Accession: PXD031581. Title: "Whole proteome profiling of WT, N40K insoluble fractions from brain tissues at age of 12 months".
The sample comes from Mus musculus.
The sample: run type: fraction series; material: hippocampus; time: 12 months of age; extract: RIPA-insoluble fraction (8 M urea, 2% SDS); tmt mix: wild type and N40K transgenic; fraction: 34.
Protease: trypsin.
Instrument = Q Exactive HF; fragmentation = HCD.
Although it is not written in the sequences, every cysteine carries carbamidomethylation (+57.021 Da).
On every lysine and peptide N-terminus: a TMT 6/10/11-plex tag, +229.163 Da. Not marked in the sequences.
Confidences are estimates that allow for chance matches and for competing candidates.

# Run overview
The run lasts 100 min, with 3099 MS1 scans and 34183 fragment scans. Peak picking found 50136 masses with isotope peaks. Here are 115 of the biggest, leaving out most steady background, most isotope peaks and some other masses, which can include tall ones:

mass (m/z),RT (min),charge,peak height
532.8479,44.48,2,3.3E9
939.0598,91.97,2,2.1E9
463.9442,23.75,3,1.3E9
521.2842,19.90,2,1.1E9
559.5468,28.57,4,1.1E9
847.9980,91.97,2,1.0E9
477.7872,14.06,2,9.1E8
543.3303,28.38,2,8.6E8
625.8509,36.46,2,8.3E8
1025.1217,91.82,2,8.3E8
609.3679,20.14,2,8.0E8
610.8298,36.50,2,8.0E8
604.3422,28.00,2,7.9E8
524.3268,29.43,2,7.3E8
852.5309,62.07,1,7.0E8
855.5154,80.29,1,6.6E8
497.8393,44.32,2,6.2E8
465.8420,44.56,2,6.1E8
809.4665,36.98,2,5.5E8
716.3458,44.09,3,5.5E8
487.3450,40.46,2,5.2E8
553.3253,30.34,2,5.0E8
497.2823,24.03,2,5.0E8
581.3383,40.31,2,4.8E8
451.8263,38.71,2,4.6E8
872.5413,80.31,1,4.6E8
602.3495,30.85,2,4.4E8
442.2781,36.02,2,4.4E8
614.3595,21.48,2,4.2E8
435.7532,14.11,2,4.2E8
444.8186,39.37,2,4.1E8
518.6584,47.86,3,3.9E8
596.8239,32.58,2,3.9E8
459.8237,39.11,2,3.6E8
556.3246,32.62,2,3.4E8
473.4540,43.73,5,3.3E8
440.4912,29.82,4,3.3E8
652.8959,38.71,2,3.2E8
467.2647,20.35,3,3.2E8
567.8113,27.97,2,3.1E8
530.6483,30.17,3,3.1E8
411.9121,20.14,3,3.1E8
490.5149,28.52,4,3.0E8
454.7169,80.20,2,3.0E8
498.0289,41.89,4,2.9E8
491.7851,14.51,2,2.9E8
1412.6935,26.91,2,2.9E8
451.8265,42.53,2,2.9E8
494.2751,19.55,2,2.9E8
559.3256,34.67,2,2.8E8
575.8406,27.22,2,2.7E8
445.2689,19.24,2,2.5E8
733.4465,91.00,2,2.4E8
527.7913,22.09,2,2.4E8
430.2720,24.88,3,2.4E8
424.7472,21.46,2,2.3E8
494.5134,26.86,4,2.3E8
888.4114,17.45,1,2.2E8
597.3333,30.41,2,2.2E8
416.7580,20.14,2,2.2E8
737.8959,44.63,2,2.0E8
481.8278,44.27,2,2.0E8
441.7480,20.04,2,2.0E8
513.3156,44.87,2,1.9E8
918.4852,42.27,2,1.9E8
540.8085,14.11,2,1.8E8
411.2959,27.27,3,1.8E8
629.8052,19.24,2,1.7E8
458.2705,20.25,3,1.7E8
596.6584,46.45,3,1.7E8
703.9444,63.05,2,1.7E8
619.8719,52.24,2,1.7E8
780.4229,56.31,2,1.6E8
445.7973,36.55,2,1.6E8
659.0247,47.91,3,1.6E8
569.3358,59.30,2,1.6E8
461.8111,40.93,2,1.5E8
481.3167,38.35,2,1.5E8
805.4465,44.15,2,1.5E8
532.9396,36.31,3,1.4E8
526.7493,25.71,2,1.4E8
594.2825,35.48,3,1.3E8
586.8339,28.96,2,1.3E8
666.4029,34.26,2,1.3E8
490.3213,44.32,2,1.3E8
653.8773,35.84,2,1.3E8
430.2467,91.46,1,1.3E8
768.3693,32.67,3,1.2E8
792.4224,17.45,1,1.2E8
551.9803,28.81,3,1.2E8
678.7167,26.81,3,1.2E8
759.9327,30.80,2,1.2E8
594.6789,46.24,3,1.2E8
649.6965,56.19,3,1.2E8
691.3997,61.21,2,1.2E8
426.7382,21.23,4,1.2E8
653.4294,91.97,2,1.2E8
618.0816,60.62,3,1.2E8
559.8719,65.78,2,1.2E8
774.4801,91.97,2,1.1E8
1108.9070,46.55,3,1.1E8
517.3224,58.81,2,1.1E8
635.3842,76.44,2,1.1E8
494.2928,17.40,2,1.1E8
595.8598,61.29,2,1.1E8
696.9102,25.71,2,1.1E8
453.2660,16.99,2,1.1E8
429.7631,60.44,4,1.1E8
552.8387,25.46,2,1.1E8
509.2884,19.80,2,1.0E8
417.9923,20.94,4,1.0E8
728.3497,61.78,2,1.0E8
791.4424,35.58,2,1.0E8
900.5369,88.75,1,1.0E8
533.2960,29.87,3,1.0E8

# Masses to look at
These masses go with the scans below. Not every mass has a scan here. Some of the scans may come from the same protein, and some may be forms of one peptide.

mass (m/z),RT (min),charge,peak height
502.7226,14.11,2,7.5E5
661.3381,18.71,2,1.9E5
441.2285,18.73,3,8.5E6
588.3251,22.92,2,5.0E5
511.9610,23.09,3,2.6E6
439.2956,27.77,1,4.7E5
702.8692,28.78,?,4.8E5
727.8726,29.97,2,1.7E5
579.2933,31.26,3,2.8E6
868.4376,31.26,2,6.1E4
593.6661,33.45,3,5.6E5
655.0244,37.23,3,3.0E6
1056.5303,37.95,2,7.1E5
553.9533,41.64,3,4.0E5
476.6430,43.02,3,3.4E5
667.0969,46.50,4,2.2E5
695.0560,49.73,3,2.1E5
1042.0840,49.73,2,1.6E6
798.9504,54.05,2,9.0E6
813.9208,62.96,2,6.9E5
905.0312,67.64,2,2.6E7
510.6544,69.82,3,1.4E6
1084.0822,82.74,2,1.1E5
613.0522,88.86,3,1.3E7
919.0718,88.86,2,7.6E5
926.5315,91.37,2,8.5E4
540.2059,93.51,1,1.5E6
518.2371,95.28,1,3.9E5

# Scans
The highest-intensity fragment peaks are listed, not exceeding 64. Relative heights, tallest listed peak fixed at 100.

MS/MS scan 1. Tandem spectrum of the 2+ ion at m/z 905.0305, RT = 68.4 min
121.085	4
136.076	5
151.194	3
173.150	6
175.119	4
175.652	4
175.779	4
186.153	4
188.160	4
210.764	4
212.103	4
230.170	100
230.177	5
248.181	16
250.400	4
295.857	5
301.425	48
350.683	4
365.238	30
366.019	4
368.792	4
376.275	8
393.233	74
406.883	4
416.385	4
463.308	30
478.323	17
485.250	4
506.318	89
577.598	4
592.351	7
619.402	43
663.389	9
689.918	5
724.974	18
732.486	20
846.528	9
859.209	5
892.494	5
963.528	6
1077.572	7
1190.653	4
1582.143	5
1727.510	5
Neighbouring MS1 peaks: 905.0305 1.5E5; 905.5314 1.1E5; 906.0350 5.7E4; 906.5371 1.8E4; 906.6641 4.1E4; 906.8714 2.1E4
Suggested sequence: YLILNATQAESK
ID confidence: 0.99
Runners-up: n/a
Protein: 14-3-3 protein beta/alpha (Ywhab, Q9CQV8)
Fragment assignments:
136.076 immonium Y
230.170 tag ion
365.238 a_1+
376.275 y_1+
393.233 b_1+
463.308 y_2+
478.323 a_2+
506.318 b_2+
592.351 y_3+
619.402 b_3+
663.389 y_4+
732.486 b_4+
846.528 b_5+
892.494 y_6+
963.528 y_7+
1077.572 y_8+
1190.653 y_9+

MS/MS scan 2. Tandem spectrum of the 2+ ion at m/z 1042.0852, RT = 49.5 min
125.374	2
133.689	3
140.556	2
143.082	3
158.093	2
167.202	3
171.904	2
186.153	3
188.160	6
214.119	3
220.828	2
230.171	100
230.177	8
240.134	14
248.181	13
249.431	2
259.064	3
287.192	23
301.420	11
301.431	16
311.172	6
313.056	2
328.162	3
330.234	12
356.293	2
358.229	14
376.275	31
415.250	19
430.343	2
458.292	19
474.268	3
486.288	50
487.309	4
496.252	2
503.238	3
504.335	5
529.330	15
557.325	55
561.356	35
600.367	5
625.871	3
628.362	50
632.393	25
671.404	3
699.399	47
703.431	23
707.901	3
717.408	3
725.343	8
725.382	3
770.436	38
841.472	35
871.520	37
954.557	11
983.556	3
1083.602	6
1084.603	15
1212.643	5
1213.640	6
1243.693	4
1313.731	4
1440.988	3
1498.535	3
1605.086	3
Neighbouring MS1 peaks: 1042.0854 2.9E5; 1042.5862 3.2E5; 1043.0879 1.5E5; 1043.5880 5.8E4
Suggested sequence: GAGAAAAAALEEPAAAGQK
ID confidence: 0.99
Runners-up: n/a
Protein: Diacylglycerol kinase iota (Dgki, D3YWQ0)
Fragment assignments:
143.082 int(AA)
214.119 int(AAA)
230.171 tag ion
240.134 int(PAA)
287.192 b_1+
311.172 int(PAAA)
328.162 int(AAGQ)
330.234 a_2+
358.229 b_2+
376.275 y_1+
415.250 b_3+
458.292 a_4+
486.288 b_4+
487.309 y_2-NH3+
496.252 int(PAAAGQ)
504.335 y_2+
529.330 a_5+
557.325 b_5+
561.356 y_3+
600.367 a_6+
628.362 b_6+
632.393 y_4+
671.404 a_7+
699.399 b_7+
703.431 y_5+
770.436 b_8+
841.472 b_9+
871.520 y_7+
954.557 b_10+
1083.602 b_11+
1212.643 b_12+
1213.640 b_12+ isotope
1313.731 y_11+

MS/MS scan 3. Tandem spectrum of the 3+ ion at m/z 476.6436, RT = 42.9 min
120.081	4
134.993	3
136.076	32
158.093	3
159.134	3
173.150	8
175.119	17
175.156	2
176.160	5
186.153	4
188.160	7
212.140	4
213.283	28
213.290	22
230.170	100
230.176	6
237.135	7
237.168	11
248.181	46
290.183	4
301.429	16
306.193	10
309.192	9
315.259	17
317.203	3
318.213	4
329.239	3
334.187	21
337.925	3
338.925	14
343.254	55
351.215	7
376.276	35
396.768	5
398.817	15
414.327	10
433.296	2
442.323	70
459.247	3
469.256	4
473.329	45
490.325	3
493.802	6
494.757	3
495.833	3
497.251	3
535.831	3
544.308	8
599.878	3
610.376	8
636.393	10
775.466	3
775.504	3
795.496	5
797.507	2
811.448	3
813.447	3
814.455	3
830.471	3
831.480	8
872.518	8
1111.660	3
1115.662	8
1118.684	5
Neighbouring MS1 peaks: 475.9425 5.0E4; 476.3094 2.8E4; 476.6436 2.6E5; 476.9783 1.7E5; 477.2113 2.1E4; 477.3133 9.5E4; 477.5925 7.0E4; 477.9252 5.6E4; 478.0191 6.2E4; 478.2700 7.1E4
Suggested sequence: LVPPRYPK
ID confidence: 0.95
Runners-up: n/a
Protein: Chloride intracellular channel protein 6 (Clic6, Q8BHB9)
Fragment assignments:
136.076 immonium Y
230.170 tag ion
237.168 y_2++
315.259 a_1+
343.254 b_1+
351.215 int(PPR)
376.276 y_1+
396.768 b_5++
414.327 a_2+
442.323 b_2+
473.329 y_2+
493.802 y_6++
636.393 y_3+
775.466 y_4-NH3+
775.504 b_5-NH3+
872.518 y_5-NH3+

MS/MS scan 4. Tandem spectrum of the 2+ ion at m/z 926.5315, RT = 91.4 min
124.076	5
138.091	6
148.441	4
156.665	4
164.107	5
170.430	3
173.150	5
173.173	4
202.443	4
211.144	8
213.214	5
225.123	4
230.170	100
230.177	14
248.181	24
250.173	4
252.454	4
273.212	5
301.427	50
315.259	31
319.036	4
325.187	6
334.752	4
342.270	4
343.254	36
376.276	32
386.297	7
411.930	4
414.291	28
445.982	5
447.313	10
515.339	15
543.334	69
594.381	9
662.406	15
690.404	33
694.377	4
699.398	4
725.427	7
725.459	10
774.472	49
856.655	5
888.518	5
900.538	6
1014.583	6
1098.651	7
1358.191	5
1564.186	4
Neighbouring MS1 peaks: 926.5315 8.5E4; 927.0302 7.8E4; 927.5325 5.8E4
Suggested sequence: IAEFPLNPM(+15.99)FAK
ID confidence: 0.99
Runners-up: n/a
Protein: Probable ATP-dependent RNA helicase DHX35 (Dhx35, A2ACQ1)
Fragment assignments:
211.144 int(PL)
230.170 tag ion
315.259 a_1+
325.187 int(PLN)
343.254 b_1+
376.276 y_1+
386.297 a_2+
414.291 b_2+
447.313 y_2+
515.339 a_3+
543.334 b_3+
594.381 y_3+
662.406 a_4+
690.404 b_4+
774.472 y_5-CH4SO+
888.518 y_6-CH4SO+
900.538 b_6+
1014.583 b_7+
1098.651 y_8-CH4SO+

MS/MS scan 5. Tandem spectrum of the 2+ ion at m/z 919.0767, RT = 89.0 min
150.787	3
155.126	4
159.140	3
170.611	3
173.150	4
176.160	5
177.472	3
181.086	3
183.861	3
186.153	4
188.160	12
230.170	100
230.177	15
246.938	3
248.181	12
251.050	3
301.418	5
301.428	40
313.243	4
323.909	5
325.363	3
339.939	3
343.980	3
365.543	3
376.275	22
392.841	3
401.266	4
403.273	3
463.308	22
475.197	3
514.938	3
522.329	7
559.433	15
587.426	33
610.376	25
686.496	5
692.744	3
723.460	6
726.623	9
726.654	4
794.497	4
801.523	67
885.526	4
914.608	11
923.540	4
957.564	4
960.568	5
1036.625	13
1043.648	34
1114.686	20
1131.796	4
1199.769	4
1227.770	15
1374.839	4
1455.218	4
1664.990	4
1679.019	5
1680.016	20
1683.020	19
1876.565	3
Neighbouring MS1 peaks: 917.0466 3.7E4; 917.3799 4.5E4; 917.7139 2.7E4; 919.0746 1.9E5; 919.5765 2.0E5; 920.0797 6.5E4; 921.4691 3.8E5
Suggested sequence: KVDIEAIFSK
ID confidence: 0.99
Runners-up: n/a
Protein: RNA-binding Raly-like protein (Ralyl, Q8BTF8)
Fragment assignments:
230.170 tag ion
376.275 y_1+
463.308 y_2+
522.329 b_5++
559.433 a_1+
587.426 b_1+
610.376 y_3+
686.496 b_2+
723.460 y_4+
794.497 y_5+
801.523 b_3+
914.608 b_4+
923.540 y_6+
1036.625 y_7+
1043.648 b_5+
1114.686 b_6+
1199.769 a_7+
1227.770 b_7+
1374.839 b_8+

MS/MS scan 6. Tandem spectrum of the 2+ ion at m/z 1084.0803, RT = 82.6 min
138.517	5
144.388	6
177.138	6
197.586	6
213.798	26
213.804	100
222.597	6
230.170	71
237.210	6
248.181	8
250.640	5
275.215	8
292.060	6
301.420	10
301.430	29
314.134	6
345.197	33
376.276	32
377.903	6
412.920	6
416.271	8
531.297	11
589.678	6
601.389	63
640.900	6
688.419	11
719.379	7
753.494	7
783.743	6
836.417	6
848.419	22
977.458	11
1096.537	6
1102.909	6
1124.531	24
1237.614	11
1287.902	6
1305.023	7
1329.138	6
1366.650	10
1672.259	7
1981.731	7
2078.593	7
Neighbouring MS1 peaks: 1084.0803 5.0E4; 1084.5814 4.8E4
Suggested sequence: DVSSTEEFLELSPQK
ID confidence: 0.99
Runners-up: n/a
Protein: Gigaxonin (Gan, Q8CA72)
Fragment assignments:
230.170 tag ion
345.197 b_1+
376.276 y_1+
416.271 a_2+
531.297 b_3+
601.389 y_3+
688.419 y_4+
719.379 b_5+
848.419 b_6+
977.458 b_7+
1096.537 a_8+
1124.531 b_8+
1237.614 b_9+
1366.650 b_10+

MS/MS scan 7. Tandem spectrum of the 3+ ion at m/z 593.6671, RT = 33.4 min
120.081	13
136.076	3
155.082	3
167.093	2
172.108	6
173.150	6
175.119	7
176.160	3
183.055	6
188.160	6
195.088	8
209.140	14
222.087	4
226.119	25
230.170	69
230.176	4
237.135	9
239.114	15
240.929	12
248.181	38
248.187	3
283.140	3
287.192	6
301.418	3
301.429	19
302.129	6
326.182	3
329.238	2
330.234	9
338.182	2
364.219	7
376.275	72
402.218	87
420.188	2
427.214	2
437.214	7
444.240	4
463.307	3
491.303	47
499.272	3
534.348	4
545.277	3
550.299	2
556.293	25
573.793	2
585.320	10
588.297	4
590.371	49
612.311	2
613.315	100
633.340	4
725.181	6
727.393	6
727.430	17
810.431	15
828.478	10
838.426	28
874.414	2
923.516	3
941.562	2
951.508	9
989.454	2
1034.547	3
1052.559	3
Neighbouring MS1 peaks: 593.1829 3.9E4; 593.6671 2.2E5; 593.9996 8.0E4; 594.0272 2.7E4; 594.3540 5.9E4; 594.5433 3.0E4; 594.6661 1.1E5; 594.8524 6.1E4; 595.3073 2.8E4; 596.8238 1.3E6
Suggested sequence: GDPGGPQLTHVDK
ID confidence: 0.99
Runners-up: n/a
Protein: Disintegrin and metalloproteinase domain-containing protein 22 (Adam22, Q9R1V6)
Fragment assignments:
155.082 int(PG)
209.140 int(HV-CO)
226.119 int(PQ)
230.170 tag ion
237.135 int(HV)
239.114 int(TH)
283.140 int(GPQ)
287.192 b_1+
338.182 int(THV)
364.219 y_4++
376.275 y_1+
402.218 b_2+
437.214 int(PGGPQ)
491.303 y_2+
499.272 b_3+
550.299 int(PGGPQL)
556.293 b_4+
585.320 a_5+
590.371 y_3+
613.315 b_5+
727.430 y_4+
810.431 a_7+
828.478 y_5+
838.426 b_7+
923.516 a_8+
941.562 y_6+
951.508 b_8+
1034.547 b_9-H2O+
1052.559 b_9+

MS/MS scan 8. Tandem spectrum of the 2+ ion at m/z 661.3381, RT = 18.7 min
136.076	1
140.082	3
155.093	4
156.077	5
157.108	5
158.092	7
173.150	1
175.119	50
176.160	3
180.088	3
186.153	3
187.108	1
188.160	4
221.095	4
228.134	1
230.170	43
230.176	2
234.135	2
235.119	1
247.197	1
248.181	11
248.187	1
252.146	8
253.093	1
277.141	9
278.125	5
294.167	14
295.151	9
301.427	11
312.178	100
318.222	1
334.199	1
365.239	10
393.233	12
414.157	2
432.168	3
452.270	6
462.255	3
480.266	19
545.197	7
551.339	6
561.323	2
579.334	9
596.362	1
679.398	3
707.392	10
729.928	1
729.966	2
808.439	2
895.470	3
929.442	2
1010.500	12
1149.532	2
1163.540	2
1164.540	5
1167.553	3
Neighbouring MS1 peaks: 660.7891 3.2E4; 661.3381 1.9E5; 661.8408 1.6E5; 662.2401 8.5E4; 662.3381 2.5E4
Suggested sequence: YSVQTSDHR
ID confidence: 0.99
Runners-up: n/a
Protein: Fascin (Fscn1, Q61553)
Fragment assignments:
136.076 immonium Y
157.108 y_1-H2O+
158.092 y_1-NH3+
175.119 y_1+
187.108 int(SV)
228.134 int(VQ)
230.170 tag ion
253.093 int(DH)
294.167 y_2-H2O+
295.151 y_2-NH3+
312.178 y_2+
365.239 a_1+
393.233 b_1+
452.270 a_2+
462.255 b_2-H2O+
480.266 b_2+
551.339 a_3+
561.323 b_3-H2O+
579.334 b_3+
679.398 a_4+
707.392 b_4+
808.439 b_5+
895.470 b_6+
929.442 y_8+
1010.500 b_7+

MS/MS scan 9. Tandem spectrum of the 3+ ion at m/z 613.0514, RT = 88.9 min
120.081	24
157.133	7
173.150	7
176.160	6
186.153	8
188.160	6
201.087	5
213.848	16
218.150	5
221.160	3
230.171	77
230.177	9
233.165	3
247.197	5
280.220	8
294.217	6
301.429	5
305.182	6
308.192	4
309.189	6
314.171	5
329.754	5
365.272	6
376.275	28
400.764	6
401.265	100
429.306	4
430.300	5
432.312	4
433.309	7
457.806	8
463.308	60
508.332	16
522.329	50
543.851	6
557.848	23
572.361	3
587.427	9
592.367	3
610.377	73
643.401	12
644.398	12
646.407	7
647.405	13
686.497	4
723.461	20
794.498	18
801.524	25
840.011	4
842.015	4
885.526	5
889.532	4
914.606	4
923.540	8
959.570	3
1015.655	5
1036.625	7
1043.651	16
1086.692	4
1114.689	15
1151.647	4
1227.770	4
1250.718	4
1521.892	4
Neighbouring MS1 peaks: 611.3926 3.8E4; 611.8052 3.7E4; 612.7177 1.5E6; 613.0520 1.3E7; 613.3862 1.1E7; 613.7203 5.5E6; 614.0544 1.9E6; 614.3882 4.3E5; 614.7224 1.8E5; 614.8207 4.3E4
Same neutral mass as scan 5, in a different charge state and at about the same time. Recurring here: scan 5's b_7+, y_1+, y_2+, y_3+, y_4+, y_5+, y_6+ and y_7+.
Suggested sequence: KVDIEAIFSK
ID confidence: 0.99
Runners-up: n/a
Protein: RNA-binding Raly-like protein (Ralyl, Q8BTF8)
Fragment assignments:
120.081 immonium F
201.087 int(EA)
230.171 tag ion
294.217 b_1++
314.171 int(IEA)
376.275 y_1+
401.265 b_3++
457.806 b_4++
463.308 y_2+
522.329 b_5++
557.848 b_6++
587.427 b_1+
592.367 y_3-H2O+
610.377 y_3+
686.497 b_2+
723.461 y_4+
794.498 y_5+
801.524 b_3+
914.606 b_4+
923.540 y_6+
1015.655 a_5+
1036.625 y_7+
1043.651 b_5+
1086.692 a_6+
1114.689 b_6+
1151.647 y_8+
1227.770 b_7+
1250.718 y_9+

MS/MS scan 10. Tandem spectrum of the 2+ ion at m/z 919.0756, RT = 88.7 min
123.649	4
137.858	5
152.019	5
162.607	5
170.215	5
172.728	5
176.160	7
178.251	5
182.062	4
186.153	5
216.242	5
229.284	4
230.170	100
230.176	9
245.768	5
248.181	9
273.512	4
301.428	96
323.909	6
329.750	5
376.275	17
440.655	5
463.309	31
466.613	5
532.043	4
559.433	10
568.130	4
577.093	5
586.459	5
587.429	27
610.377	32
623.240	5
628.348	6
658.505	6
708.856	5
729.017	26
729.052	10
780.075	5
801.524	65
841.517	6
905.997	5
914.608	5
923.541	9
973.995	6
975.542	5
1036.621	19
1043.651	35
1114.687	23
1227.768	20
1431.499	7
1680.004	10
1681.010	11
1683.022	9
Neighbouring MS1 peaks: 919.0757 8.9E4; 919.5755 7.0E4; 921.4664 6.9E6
The same precursor as scan 5 and at about the same time. Recurring here: scan 5's b_5+, b_6+, b_7+, y_1+, y_2+, y_3+, y_6+ and y_7+.
Suggested sequence: KVDIEAIFSK
ID confidence: 0.99
Runners-up: n/a
Protein: RNA-binding Raly-like protein (Ralyl, Q8BTF8)
Fragment assignments:
230.170 tag ion
376.275 y_1+
463.309 y_2+
559.433 a_1+
587.429 b_1+
610.377 y_3+
658.505 a_2+
801.524 b_3+
914.608 b_4+
923.541 y_6+
1036.621 y_7+
1043.651 b_5+
1114.687 b_6+
1227.768 b_7+

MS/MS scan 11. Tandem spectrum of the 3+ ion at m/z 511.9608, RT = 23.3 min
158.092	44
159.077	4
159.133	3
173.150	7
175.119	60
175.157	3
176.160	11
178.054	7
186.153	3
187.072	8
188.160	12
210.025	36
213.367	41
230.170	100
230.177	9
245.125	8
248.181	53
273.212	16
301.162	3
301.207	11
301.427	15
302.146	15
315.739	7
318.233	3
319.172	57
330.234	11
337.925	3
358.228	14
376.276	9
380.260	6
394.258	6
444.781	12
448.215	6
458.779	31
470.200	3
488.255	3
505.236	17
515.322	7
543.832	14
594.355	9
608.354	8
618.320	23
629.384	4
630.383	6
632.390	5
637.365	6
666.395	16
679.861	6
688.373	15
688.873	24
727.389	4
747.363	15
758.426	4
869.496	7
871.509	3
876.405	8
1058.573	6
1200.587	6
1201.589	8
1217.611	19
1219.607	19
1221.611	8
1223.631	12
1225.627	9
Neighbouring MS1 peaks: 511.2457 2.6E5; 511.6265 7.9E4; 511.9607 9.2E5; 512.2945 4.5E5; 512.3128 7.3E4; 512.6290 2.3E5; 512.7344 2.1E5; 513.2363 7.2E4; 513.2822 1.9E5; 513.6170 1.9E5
Suggested sequence: AKEELGEGSR
ID confidence: 0.99
Runners-up: n/a
Protein: Trimeric intracellular cation channel type A (Tmem38a, Q3TMP8)
Fragment assignments:
158.092 y_1-NH3+
175.119 y_1+
230.170 tag ion
245.125 y_2-NH3+
273.212 a_1+
301.162 y_3-H2O+
301.207 b_1+
302.146 y_3-NH3+
319.172 y_3+
394.258 b_3++
448.215 y_4+
458.779 b_4++
505.236 y_5+
515.322 b_5++
543.832 b_6++
608.354 b_7++
618.320 y_6+
747.363 y_7+
876.405 y_8+

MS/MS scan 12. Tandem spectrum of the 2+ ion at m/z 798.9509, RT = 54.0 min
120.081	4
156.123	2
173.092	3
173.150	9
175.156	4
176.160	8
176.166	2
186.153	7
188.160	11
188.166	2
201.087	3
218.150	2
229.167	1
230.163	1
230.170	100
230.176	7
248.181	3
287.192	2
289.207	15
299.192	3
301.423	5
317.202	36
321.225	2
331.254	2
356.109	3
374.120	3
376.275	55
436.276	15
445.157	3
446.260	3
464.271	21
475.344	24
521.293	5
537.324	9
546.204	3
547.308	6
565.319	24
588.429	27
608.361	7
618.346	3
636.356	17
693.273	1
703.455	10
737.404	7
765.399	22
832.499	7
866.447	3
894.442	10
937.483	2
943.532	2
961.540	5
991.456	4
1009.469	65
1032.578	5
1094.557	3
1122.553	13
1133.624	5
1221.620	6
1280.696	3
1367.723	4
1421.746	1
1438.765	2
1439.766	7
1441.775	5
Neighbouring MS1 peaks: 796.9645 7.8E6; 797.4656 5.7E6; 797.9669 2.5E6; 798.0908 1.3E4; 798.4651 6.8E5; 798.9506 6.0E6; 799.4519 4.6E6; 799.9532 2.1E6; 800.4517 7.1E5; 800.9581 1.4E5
Suggested sequence: SFTAEEDIVK
ID confidence: 0.99
Runners-up: n/a
Protein: AP-3 complex subunit beta-2 (Ap3b2, Q9JME5)
Fragment assignments:
120.081 immonium F
173.092 int(TA)
201.087 int(AE)
230.170 tag ion
289.207 a_1+
317.202 b_1+
356.109 int(EED-H2O)
374.120 int(EED)
376.275 y_1+
436.276 a_2+
445.157 int(AEED)
446.260 b_2-H2O+
464.271 b_2+
475.344 y_2+
537.324 a_3+
547.308 b_3-H2O+
565.319 b_3+
588.429 y_3+
608.361 a_4+
618.346 b_4-H2O+
636.356 b_4+
703.455 y_4+
737.404 a_5+
765.399 b_5+
832.499 y_5+
866.447 a_6+
894.442 b_6+
943.532 y_6-H2O+
961.540 y_6+
991.456 b_7-H2O+
1009.469 b_7+
1032.578 y_7+
1094.557 a_8+
1122.553 b_8+
1133.624 y_8+
1221.620 b_9+
1280.696 y_9+

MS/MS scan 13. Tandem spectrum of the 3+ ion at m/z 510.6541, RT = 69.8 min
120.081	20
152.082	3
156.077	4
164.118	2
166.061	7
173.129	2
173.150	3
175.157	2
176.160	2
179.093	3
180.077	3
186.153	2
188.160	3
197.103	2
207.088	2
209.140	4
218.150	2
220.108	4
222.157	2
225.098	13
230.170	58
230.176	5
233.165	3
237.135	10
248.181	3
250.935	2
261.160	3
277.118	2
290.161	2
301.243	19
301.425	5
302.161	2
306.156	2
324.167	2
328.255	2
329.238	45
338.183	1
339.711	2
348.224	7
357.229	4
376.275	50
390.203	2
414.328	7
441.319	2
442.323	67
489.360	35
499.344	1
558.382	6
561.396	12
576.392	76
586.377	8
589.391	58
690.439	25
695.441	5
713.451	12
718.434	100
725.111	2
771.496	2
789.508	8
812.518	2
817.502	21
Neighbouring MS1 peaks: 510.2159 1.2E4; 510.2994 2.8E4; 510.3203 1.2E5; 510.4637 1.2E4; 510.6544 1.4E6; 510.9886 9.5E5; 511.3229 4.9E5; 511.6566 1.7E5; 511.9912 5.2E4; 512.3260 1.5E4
Suggested sequence: VLFEVHSLK
ID confidence: 0.99
Runners-up: n/a
Protein: Nuclear receptor-binding protein 2 (Nrbp2, Q91V36)
Fragment assignments:
120.081 immonium F
197.103 int(HS-CO)
207.088 int(HS-H2O)
209.140 int(VH-CO)
225.098 int(HS)
230.170 tag ion
233.165 int(LF-CO)
237.135 int(VH)
261.160 int(LF)
277.118 int(FE)
301.243 a_1+
306.156 int(VHS-H2O)
324.167 int(VHS)
329.238 b_1+
338.183 int(HSL)
348.224 y_4-H2O++
357.229 y_4++
376.275 y_1+
390.203 int(LFE)
414.328 a_2+
442.323 b_2+
489.360 y_2+
558.382 y_3-H2O+
561.396 a_3+
576.392 y_3+
589.391 b_3+
690.439 a_4+
695.441 y_4-H2O+
713.451 y_4+
718.434 b_4+
789.508 a_5+
812.518 y_5+
817.502 b_5+

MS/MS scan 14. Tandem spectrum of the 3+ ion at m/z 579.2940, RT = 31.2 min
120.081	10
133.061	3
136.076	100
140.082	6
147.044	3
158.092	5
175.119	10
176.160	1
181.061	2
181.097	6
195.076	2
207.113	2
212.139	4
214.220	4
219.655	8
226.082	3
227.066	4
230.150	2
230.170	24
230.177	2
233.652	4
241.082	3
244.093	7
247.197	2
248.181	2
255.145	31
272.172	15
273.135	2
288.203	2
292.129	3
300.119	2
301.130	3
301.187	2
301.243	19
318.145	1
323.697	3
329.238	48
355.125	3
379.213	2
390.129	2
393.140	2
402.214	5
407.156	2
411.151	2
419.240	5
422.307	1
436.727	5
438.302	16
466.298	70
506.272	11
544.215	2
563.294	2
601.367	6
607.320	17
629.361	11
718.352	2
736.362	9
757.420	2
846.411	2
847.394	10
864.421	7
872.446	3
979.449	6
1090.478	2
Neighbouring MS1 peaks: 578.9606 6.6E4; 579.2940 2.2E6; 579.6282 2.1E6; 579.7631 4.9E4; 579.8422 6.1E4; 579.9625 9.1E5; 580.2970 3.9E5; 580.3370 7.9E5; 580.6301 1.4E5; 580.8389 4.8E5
Suggested sequence: VHYQDQETSFPR
ID confidence: 0.99
Runners-up: n/a
Protein: Diacylglycerol kinase iota (Dgki, D3YWQ0)
Fragment assignments:
120.081 immonium F
136.076 immonium Y
158.092 y_1-NH3+
175.119 y_1+
230.170 tag ion
233.652 b_2++
244.093 int(QD)
255.145 y_2-NH3+
272.172 y_2+
273.135 int(HY-CO)
292.129 int(YQ)
301.130 int(HY)
301.243 a_1+
329.238 b_1+
379.213 b_4++
402.214 y_3-NH3+
407.156 int(YQD)
419.240 y_3+
436.727 b_5++
438.302 a_2+
466.298 b_2+
506.272 y_4+
544.215 int(HYQD)
601.367 a_3+
607.320 y_5+
629.361 b_3+
718.352 y_6-H2O+
736.362 y_6+
757.420 b_4+
846.411 y_7-H2O+
847.394 y_7-NH3+
864.421 y_7+
872.446 b_5+
979.449 y_8+
1090.478 y_9-NH3+

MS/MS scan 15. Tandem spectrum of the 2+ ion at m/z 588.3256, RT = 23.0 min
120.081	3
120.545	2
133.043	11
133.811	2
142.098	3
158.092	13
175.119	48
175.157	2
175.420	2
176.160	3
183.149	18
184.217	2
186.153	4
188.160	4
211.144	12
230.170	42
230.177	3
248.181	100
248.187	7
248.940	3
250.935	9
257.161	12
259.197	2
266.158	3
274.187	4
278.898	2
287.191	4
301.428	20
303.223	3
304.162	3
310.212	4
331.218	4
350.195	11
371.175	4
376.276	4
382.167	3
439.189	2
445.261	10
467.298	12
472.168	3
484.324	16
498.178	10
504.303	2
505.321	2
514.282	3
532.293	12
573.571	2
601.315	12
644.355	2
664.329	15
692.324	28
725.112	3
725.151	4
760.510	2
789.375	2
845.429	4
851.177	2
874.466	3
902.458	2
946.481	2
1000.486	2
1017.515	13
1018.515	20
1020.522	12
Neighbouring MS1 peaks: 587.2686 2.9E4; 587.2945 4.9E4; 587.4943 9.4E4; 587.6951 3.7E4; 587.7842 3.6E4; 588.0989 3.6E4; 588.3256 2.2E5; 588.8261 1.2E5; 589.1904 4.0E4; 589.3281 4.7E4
Suggested sequence: TNSCPIVR
ID confidence: 0.99
Runners-up: n/a
Protein: F-box only protein 11 (Fbxo11, Q7TPD1)
Fragment assignments:
133.043 immonium C(cam)
158.092 y_1-NH3+
175.119 y_1+
230.170 tag ion
257.161 y_2-NH3+
274.187 y_2+
303.223 a_1+
310.212 int(PIV)
331.218 b_1+
371.175 int(CPI)
445.261 b_2+
467.298 y_4-NH3+
484.324 y_4+
504.303 a_3+
514.282 b_3-H2O+
532.293 b_3+
644.355 y_5+
664.329 a_4+
692.324 b_4+
789.375 b_5+
845.429 y_7+
874.466 a_6+
902.458 b_6+

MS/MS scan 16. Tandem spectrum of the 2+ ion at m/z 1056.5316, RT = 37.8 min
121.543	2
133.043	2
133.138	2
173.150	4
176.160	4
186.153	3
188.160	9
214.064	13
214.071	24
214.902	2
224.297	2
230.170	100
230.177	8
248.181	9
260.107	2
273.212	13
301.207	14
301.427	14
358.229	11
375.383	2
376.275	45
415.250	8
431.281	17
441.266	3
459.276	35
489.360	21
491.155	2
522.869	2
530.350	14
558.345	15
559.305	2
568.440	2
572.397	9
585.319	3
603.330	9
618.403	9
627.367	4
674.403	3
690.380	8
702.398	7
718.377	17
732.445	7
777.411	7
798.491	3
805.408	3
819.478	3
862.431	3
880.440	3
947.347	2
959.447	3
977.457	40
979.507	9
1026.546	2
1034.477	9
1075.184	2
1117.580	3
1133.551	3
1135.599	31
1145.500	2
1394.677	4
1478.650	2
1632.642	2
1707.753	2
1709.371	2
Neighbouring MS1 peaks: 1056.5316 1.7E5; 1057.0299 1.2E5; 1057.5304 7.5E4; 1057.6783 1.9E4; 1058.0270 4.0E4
Suggested sequence: AGTVCSGN(+0.98)GVCSNELK
ID confidence: 0.99
Runners-up: n/a
Protein: Disintegrin and metalloproteinase domain-containing protein 22 (Adam22, Q9R1V6)
Fragment assignments:
133.043 immonium C(cam)
230.170 tag ion
260.107 int(VC)
273.212 a_1+
301.207 b_1+
358.229 b_2+
376.275 y_1+
431.281 a_3+
441.266 b_3-H2O+
459.276 b_3+
489.360 y_2+
491.155 int(CSNE)
530.350 a_4+
558.345 b_4+
618.403 y_3+
690.380 a_5+
718.377 b_5+
732.445 y_4+
777.411 a_6+
805.408 b_6+
819.478 y_5+
862.431 b_7+
959.447 b_8-H2O+
977.457 b_8+
979.507 y_6+
1034.477 b_9+
1117.580 y_8-H2O+
1133.551 b_10+
1135.599 y_8+
1394.677 y_11+

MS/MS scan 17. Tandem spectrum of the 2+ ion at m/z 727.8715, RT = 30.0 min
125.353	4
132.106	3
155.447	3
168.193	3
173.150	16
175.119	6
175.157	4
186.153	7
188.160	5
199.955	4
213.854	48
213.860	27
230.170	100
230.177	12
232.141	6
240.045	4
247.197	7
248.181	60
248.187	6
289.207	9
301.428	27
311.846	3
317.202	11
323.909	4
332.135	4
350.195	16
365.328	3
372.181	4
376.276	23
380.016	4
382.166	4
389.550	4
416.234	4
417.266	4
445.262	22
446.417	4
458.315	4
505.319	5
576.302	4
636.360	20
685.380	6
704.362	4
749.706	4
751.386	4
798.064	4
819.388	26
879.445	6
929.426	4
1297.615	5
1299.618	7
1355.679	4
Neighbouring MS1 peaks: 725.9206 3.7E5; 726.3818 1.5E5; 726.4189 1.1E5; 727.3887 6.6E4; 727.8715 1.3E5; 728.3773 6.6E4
Suggested sequence: SQMQDMEK
ID confidence: 0.99
Runners-up: n/a
Protein: Forkhead-associated domain-containing protein 1 (Fhad1, A6PWD2)
Fragment assignments:
230.170 tag ion
289.207 a_1+
317.202 b_1+
376.276 y_1+
417.266 a_2+
445.262 b_2+
505.319 y_2+
576.302 b_3+
636.360 y_3+
704.362 b_4+
751.386 y_4+
819.388 b_5+
879.445 y_5+

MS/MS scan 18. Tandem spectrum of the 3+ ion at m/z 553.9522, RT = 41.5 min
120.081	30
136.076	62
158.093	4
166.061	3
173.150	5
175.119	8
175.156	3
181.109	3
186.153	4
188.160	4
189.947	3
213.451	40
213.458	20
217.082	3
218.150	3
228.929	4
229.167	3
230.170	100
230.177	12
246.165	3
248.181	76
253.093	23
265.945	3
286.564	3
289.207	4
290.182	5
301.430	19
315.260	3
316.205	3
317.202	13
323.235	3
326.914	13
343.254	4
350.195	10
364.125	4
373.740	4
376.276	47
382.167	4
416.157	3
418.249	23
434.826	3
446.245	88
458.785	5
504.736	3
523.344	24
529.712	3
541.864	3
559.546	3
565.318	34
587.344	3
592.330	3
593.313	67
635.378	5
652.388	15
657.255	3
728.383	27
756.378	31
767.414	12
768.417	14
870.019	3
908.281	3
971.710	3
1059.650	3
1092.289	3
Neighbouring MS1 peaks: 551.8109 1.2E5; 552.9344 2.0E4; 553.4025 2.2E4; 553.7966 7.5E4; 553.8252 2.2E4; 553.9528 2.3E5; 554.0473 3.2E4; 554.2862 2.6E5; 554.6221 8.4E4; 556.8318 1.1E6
Suggested sequence: SEFYHDEFK
ID confidence: 0.99
Runners-up: n/a
Protein: Gigaxonin (Gan, Q8CA72)
Fragment assignments:
120.081 immonium F
136.076 immonium Y
230.170 tag ion
253.093 int(HD)
289.207 a_1+
317.202 b_1+
376.276 y_1+
416.157 int(YHD)
418.249 a_2+
446.245 b_2+
504.736 b_6++
523.344 y_2+
565.318 a_3+
593.313 b_3+
652.388 y_3+
728.383 a_4+
756.378 b_4+
767.414 y_4+

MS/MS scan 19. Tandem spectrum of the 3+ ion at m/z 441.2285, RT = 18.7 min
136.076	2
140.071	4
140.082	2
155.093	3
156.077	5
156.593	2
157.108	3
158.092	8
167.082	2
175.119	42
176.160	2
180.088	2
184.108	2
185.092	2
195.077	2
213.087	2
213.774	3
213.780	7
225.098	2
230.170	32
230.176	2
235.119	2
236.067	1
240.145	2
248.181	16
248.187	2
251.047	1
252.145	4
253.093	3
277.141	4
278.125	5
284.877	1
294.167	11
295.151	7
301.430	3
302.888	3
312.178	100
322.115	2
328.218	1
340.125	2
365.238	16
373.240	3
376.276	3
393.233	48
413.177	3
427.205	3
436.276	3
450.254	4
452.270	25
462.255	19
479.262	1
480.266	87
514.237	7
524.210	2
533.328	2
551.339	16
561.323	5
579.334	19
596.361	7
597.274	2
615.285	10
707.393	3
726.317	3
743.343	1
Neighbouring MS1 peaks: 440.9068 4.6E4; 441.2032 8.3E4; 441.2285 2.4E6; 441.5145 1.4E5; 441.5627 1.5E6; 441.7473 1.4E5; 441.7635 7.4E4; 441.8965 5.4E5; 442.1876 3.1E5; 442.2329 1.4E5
Same neutral mass as scan 8, in a different charge state and at about the same time. The peaks in common include scan 8's b_1+, b_2+, b_3+, b_4+, y_1+ and y_2+.
Suggested sequence: YSVQTSDHR
ID confidence: 0.99
Runners-up: n/a
Protein: Fascin (Fscn1, Q61553)
Fragment assignments:
136.076 immonium Y
156.593 y_2++
157.108 y_1-H2O+
158.092 y_1-NH3+
175.119 y_1+
225.098 int(DH-CO)
230.170 tag ion
253.093 int(DH)
294.167 y_2-H2O+
295.151 y_2-NH3+
312.178 y_2+
322.115 int(SDH-H2O)
340.125 int(SDH)
365.238 a_1+
393.233 b_1+
427.205 y_3+
452.270 a_2+
462.255 b_2-H2O+
480.266 b_2+
514.237 y_4+
551.339 a_3+
561.323 b_3-H2O+
579.334 b_3+
597.274 y_5-H2O+
615.285 y_5+
707.393 b_4+
726.317 y_6-NH3+
743.343 y_6+

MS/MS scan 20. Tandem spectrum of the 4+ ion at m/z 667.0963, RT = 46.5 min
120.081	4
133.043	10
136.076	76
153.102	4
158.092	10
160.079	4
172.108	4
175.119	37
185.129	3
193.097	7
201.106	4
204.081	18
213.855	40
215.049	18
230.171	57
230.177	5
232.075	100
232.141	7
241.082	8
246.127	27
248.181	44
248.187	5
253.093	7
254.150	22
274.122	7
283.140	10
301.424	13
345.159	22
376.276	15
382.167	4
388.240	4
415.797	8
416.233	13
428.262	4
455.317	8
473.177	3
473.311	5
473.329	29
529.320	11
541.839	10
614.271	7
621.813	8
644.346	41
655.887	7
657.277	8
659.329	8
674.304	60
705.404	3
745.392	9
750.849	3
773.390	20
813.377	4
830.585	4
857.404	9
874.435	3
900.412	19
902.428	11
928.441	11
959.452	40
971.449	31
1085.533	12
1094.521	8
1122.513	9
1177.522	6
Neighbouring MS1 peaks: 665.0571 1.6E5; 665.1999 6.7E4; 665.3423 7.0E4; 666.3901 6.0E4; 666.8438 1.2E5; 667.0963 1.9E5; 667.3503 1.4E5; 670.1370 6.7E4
Suggested sequence: GELDEEGYMTPMHDKPK isolated at M+1
ID confidence: 0.99
Runners-up: n/a
Protein: Receptor tyrosine-protein kinase erbB-4 (Erbb4, Q61527)
Fragment assignments:
136.076 immonium Y
230.171 tag ion
376.276 y_1+
388.240 a_2+
415.797 y_3++
416.233 b_2+
455.317 y_2-H2O+
473.311 y_4++
473.329 y_2+
529.320 b_3+
541.839 y_5++
644.346 b_4+
655.887 y_7++
745.392 a_5+
773.390 b_5+
830.585 y_3+
874.435 a_6+
902.428 b_6+
959.452 b_7+
1094.521 a_8+
1122.513 b_8+

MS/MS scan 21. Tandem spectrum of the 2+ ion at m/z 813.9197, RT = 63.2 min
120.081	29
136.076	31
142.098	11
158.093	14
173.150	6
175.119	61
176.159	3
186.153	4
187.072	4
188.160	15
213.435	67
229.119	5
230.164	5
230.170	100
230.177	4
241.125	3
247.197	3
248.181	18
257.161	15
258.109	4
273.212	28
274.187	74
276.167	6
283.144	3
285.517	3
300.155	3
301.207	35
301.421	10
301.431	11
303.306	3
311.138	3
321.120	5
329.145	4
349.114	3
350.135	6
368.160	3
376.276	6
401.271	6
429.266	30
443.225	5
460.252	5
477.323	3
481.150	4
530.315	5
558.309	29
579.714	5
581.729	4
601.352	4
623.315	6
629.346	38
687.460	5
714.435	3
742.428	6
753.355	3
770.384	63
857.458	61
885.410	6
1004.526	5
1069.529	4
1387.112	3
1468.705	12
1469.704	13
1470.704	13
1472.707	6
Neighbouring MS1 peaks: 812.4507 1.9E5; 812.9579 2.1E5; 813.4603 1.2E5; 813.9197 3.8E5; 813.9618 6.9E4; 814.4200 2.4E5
Suggested sequence: AQEALDFYGEVR
ID confidence: 0.99
Runners-up: n/a
Protein: Phosphatidylinositol 3,4,5-trisphosphate 3-phosphatase and dual-specificity protein phosphatase PTEN (Pten, O08586)
Fragment assignments:
120.081 immonium F
136.076 immonium Y
158.093 y_1-NH3+
175.119 y_1+
187.072 int(GE)
229.119 int(LD)
230.170 tag ion
257.161 y_2-NH3+
258.109 int(QE)
273.212 a_1+
274.187 y_2+
283.144 int(FY-CO)
300.155 int(ALD)
301.207 b_1+
311.138 int(FY)
329.145 int(QEA)
350.135 int(YGE)
368.160 int(FYG)
401.271 a_2+
429.266 b_2+
443.225 y_4-NH3+
460.252 y_4+
530.315 a_3+
558.309 b_3+
601.352 a_4+
623.315 y_5+
629.346 b_4+
714.435 a_5+
742.428 b_5+
753.355 y_6-NH3+
770.384 y_6+
857.458 b_6+
885.410 y_7+
1004.526 b_7+
1069.529 y_9+

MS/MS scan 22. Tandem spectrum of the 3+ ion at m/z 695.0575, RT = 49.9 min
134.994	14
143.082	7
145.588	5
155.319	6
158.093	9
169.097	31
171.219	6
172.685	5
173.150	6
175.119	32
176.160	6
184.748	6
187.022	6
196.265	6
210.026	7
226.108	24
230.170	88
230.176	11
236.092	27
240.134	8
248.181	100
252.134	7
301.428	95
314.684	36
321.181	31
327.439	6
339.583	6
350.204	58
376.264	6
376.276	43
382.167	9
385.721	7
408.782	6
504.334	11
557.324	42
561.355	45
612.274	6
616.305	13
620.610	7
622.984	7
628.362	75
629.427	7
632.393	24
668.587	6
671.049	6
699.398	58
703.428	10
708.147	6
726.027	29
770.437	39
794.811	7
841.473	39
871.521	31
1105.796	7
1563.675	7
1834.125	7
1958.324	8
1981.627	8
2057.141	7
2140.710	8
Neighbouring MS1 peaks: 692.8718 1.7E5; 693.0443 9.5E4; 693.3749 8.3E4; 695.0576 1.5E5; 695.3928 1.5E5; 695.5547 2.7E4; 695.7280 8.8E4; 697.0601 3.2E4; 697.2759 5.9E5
Same neutral mass as scan 2, at another charge and at about the same time. Shared peaks include that scan's b_8+, b_9+, y_1+, y_2+, y_3+, y_4+, y_5+ and y_7+.
Suggested sequence: GAGAAAAAALEEPAAAGQK
ID confidence: 0.99
Runners-up: n/a
Protein: Diacylglycerol kinase iota (Dgki, D3YWQ0)
Fragment assignments:
230.170 tag ion
240.134 int(PAA)
376.276 y_1+
504.334 y_2+
557.324 b_5+
561.355 y_3+
628.362 b_6+
632.393 y_4+
699.398 b_7+
703.428 y_5+
770.437 b_8+
841.473 b_9+
871.521 y_7+

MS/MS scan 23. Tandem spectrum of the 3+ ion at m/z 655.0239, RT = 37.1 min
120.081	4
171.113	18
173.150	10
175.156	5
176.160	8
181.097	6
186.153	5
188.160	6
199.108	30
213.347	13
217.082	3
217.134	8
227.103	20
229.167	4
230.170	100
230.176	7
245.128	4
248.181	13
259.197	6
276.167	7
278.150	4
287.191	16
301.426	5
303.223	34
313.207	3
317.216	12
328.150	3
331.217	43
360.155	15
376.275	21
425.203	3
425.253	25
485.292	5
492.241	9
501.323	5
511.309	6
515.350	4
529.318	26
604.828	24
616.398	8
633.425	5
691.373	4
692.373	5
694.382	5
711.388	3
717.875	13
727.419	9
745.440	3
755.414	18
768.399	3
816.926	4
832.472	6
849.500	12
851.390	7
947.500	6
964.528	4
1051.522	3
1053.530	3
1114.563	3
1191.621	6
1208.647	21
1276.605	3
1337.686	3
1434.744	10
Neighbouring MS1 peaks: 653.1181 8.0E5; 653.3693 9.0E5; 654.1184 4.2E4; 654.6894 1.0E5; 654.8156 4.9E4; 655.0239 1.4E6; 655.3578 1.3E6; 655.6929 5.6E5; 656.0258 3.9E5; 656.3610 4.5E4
Suggested sequence: TPTPEPFDSETRK
ID confidence: 0.99
Runners-up: n/a
Protein: Nuclear receptor-binding protein 2 (Nrbp2, Q91V36)
Fragment assignments:
120.081 immonium F
171.113 int(PT-CO)
181.097 int(PT-H2O)
199.108 int(PT)
217.082 int(SE)
217.134 int(PF-CO)
227.103 int(PE)
230.170 tag ion
245.128 int(PF)
303.223 a_1+
317.216 y_3++
328.150 int(TPE)
331.217 b_1+
360.155 int(PFD)
376.275 y_1+
425.203 int(PTPE)
425.253 y_5++
501.323 a_3+
511.309 b_3-H2O+
515.350 y_2-NH3+
529.318 b_3+
604.828 y_8++
616.398 y_3-NH3+
633.425 y_3+
717.875 y_10++
727.419 a_5+
745.440 y_4-NH3+
755.414 b_5+
768.399 y_11++
816.926 y_12++
832.472 y_5-NH3+
849.500 y_5+
947.500 y_6-NH3+
964.528 y_6+
1114.563 b_8+
1191.621 y_8-NH3+
1208.647 y_8+
1337.686 y_9+
1434.744 y_10+

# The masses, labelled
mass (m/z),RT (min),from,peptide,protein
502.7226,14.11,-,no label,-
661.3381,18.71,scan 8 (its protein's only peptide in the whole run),YSVQTSDHR,Fscn1 (rests on one peptide)
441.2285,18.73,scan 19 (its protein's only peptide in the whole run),YSVQTSDHR,Fscn1 (rests on one peptide)
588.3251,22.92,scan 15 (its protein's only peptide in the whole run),TNSCPIVR,Fbxo11 (rests on one peptide)
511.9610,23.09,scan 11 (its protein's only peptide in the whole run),AKEELGEGSR,Tmem38a (rests on one peptide)
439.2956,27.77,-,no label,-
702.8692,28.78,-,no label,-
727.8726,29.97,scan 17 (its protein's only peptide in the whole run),SQMQDMEK,Fhad1 (rests on one peptide)
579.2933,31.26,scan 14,VHYQDQETSFPR,Dgki
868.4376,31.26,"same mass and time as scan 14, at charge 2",VHYQDQETSFPR,Dgki
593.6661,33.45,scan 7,GDPGGPQLTHVDK,Adam22
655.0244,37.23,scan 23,TPTPEPFDSETRK,Nrbp2
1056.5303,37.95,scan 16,AGTVCSGN(+0.98)GVCSNELK,Adam22
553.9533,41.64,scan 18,SEFYHDEFK,Gan
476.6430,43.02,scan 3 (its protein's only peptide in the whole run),LVPPRYPK,Clic6 (rests on one peptide)
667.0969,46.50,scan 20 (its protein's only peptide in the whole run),GELDEEGYMTPMHDKPK isolated at M+1,Erbb4 (rests on one peptide)
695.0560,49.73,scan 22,GAGAAAAAALEEPAAAGQK,Dgki
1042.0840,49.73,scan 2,GAGAAAAAALEEPAAAGQK,Dgki
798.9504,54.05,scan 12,SFTAEEDIVK,Ap3b2
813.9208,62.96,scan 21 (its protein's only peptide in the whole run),AQEALDFYGEVR,Pten (rests on one peptide)
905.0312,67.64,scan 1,YLILNATQAESK,Ywhab
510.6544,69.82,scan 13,VLFEVHSLK,Nrbp2
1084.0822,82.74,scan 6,DVSSTEEFLELSPQK,Gan
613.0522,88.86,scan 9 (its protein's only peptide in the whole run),KVDIEAIFSK,Ralyl (rests on one peptide)
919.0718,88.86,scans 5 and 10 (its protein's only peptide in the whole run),KVDIEAIFSK,Ralyl (rests on one peptide)
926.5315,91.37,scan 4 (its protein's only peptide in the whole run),IAEFPLNPM(+15.99)FAK,Dhx35 (rests on one peptide)
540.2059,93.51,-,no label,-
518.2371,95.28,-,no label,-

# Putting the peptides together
- Scans 2, 14 and 22: 2 peptides of Diacylglycerol kinase iota (Dgki, D3YWQ0). These scans cover residues 89-107 and 783-794 of its 1050 residues.
- Scans 6 and 18: 2 peptides of Gigaxonin (Gan, Q8CA72). These scans cover residues 163-177 and 492-500 of its 597 residues.
- Scans 7 and 16: 2 peptides of Disintegrin and metalloproteinase domain-containing protein 22 (Adam22, Q9R1V6). These scans cover residues 74-86 and 682-697 of its 904 residues.
- Scans 13 and 23: 2 peptides of Nuclear receptor-binding protein 2 (Nrbp2, Q91V36). These scans cover residues 303-311 and 407-419 of its 499 residues.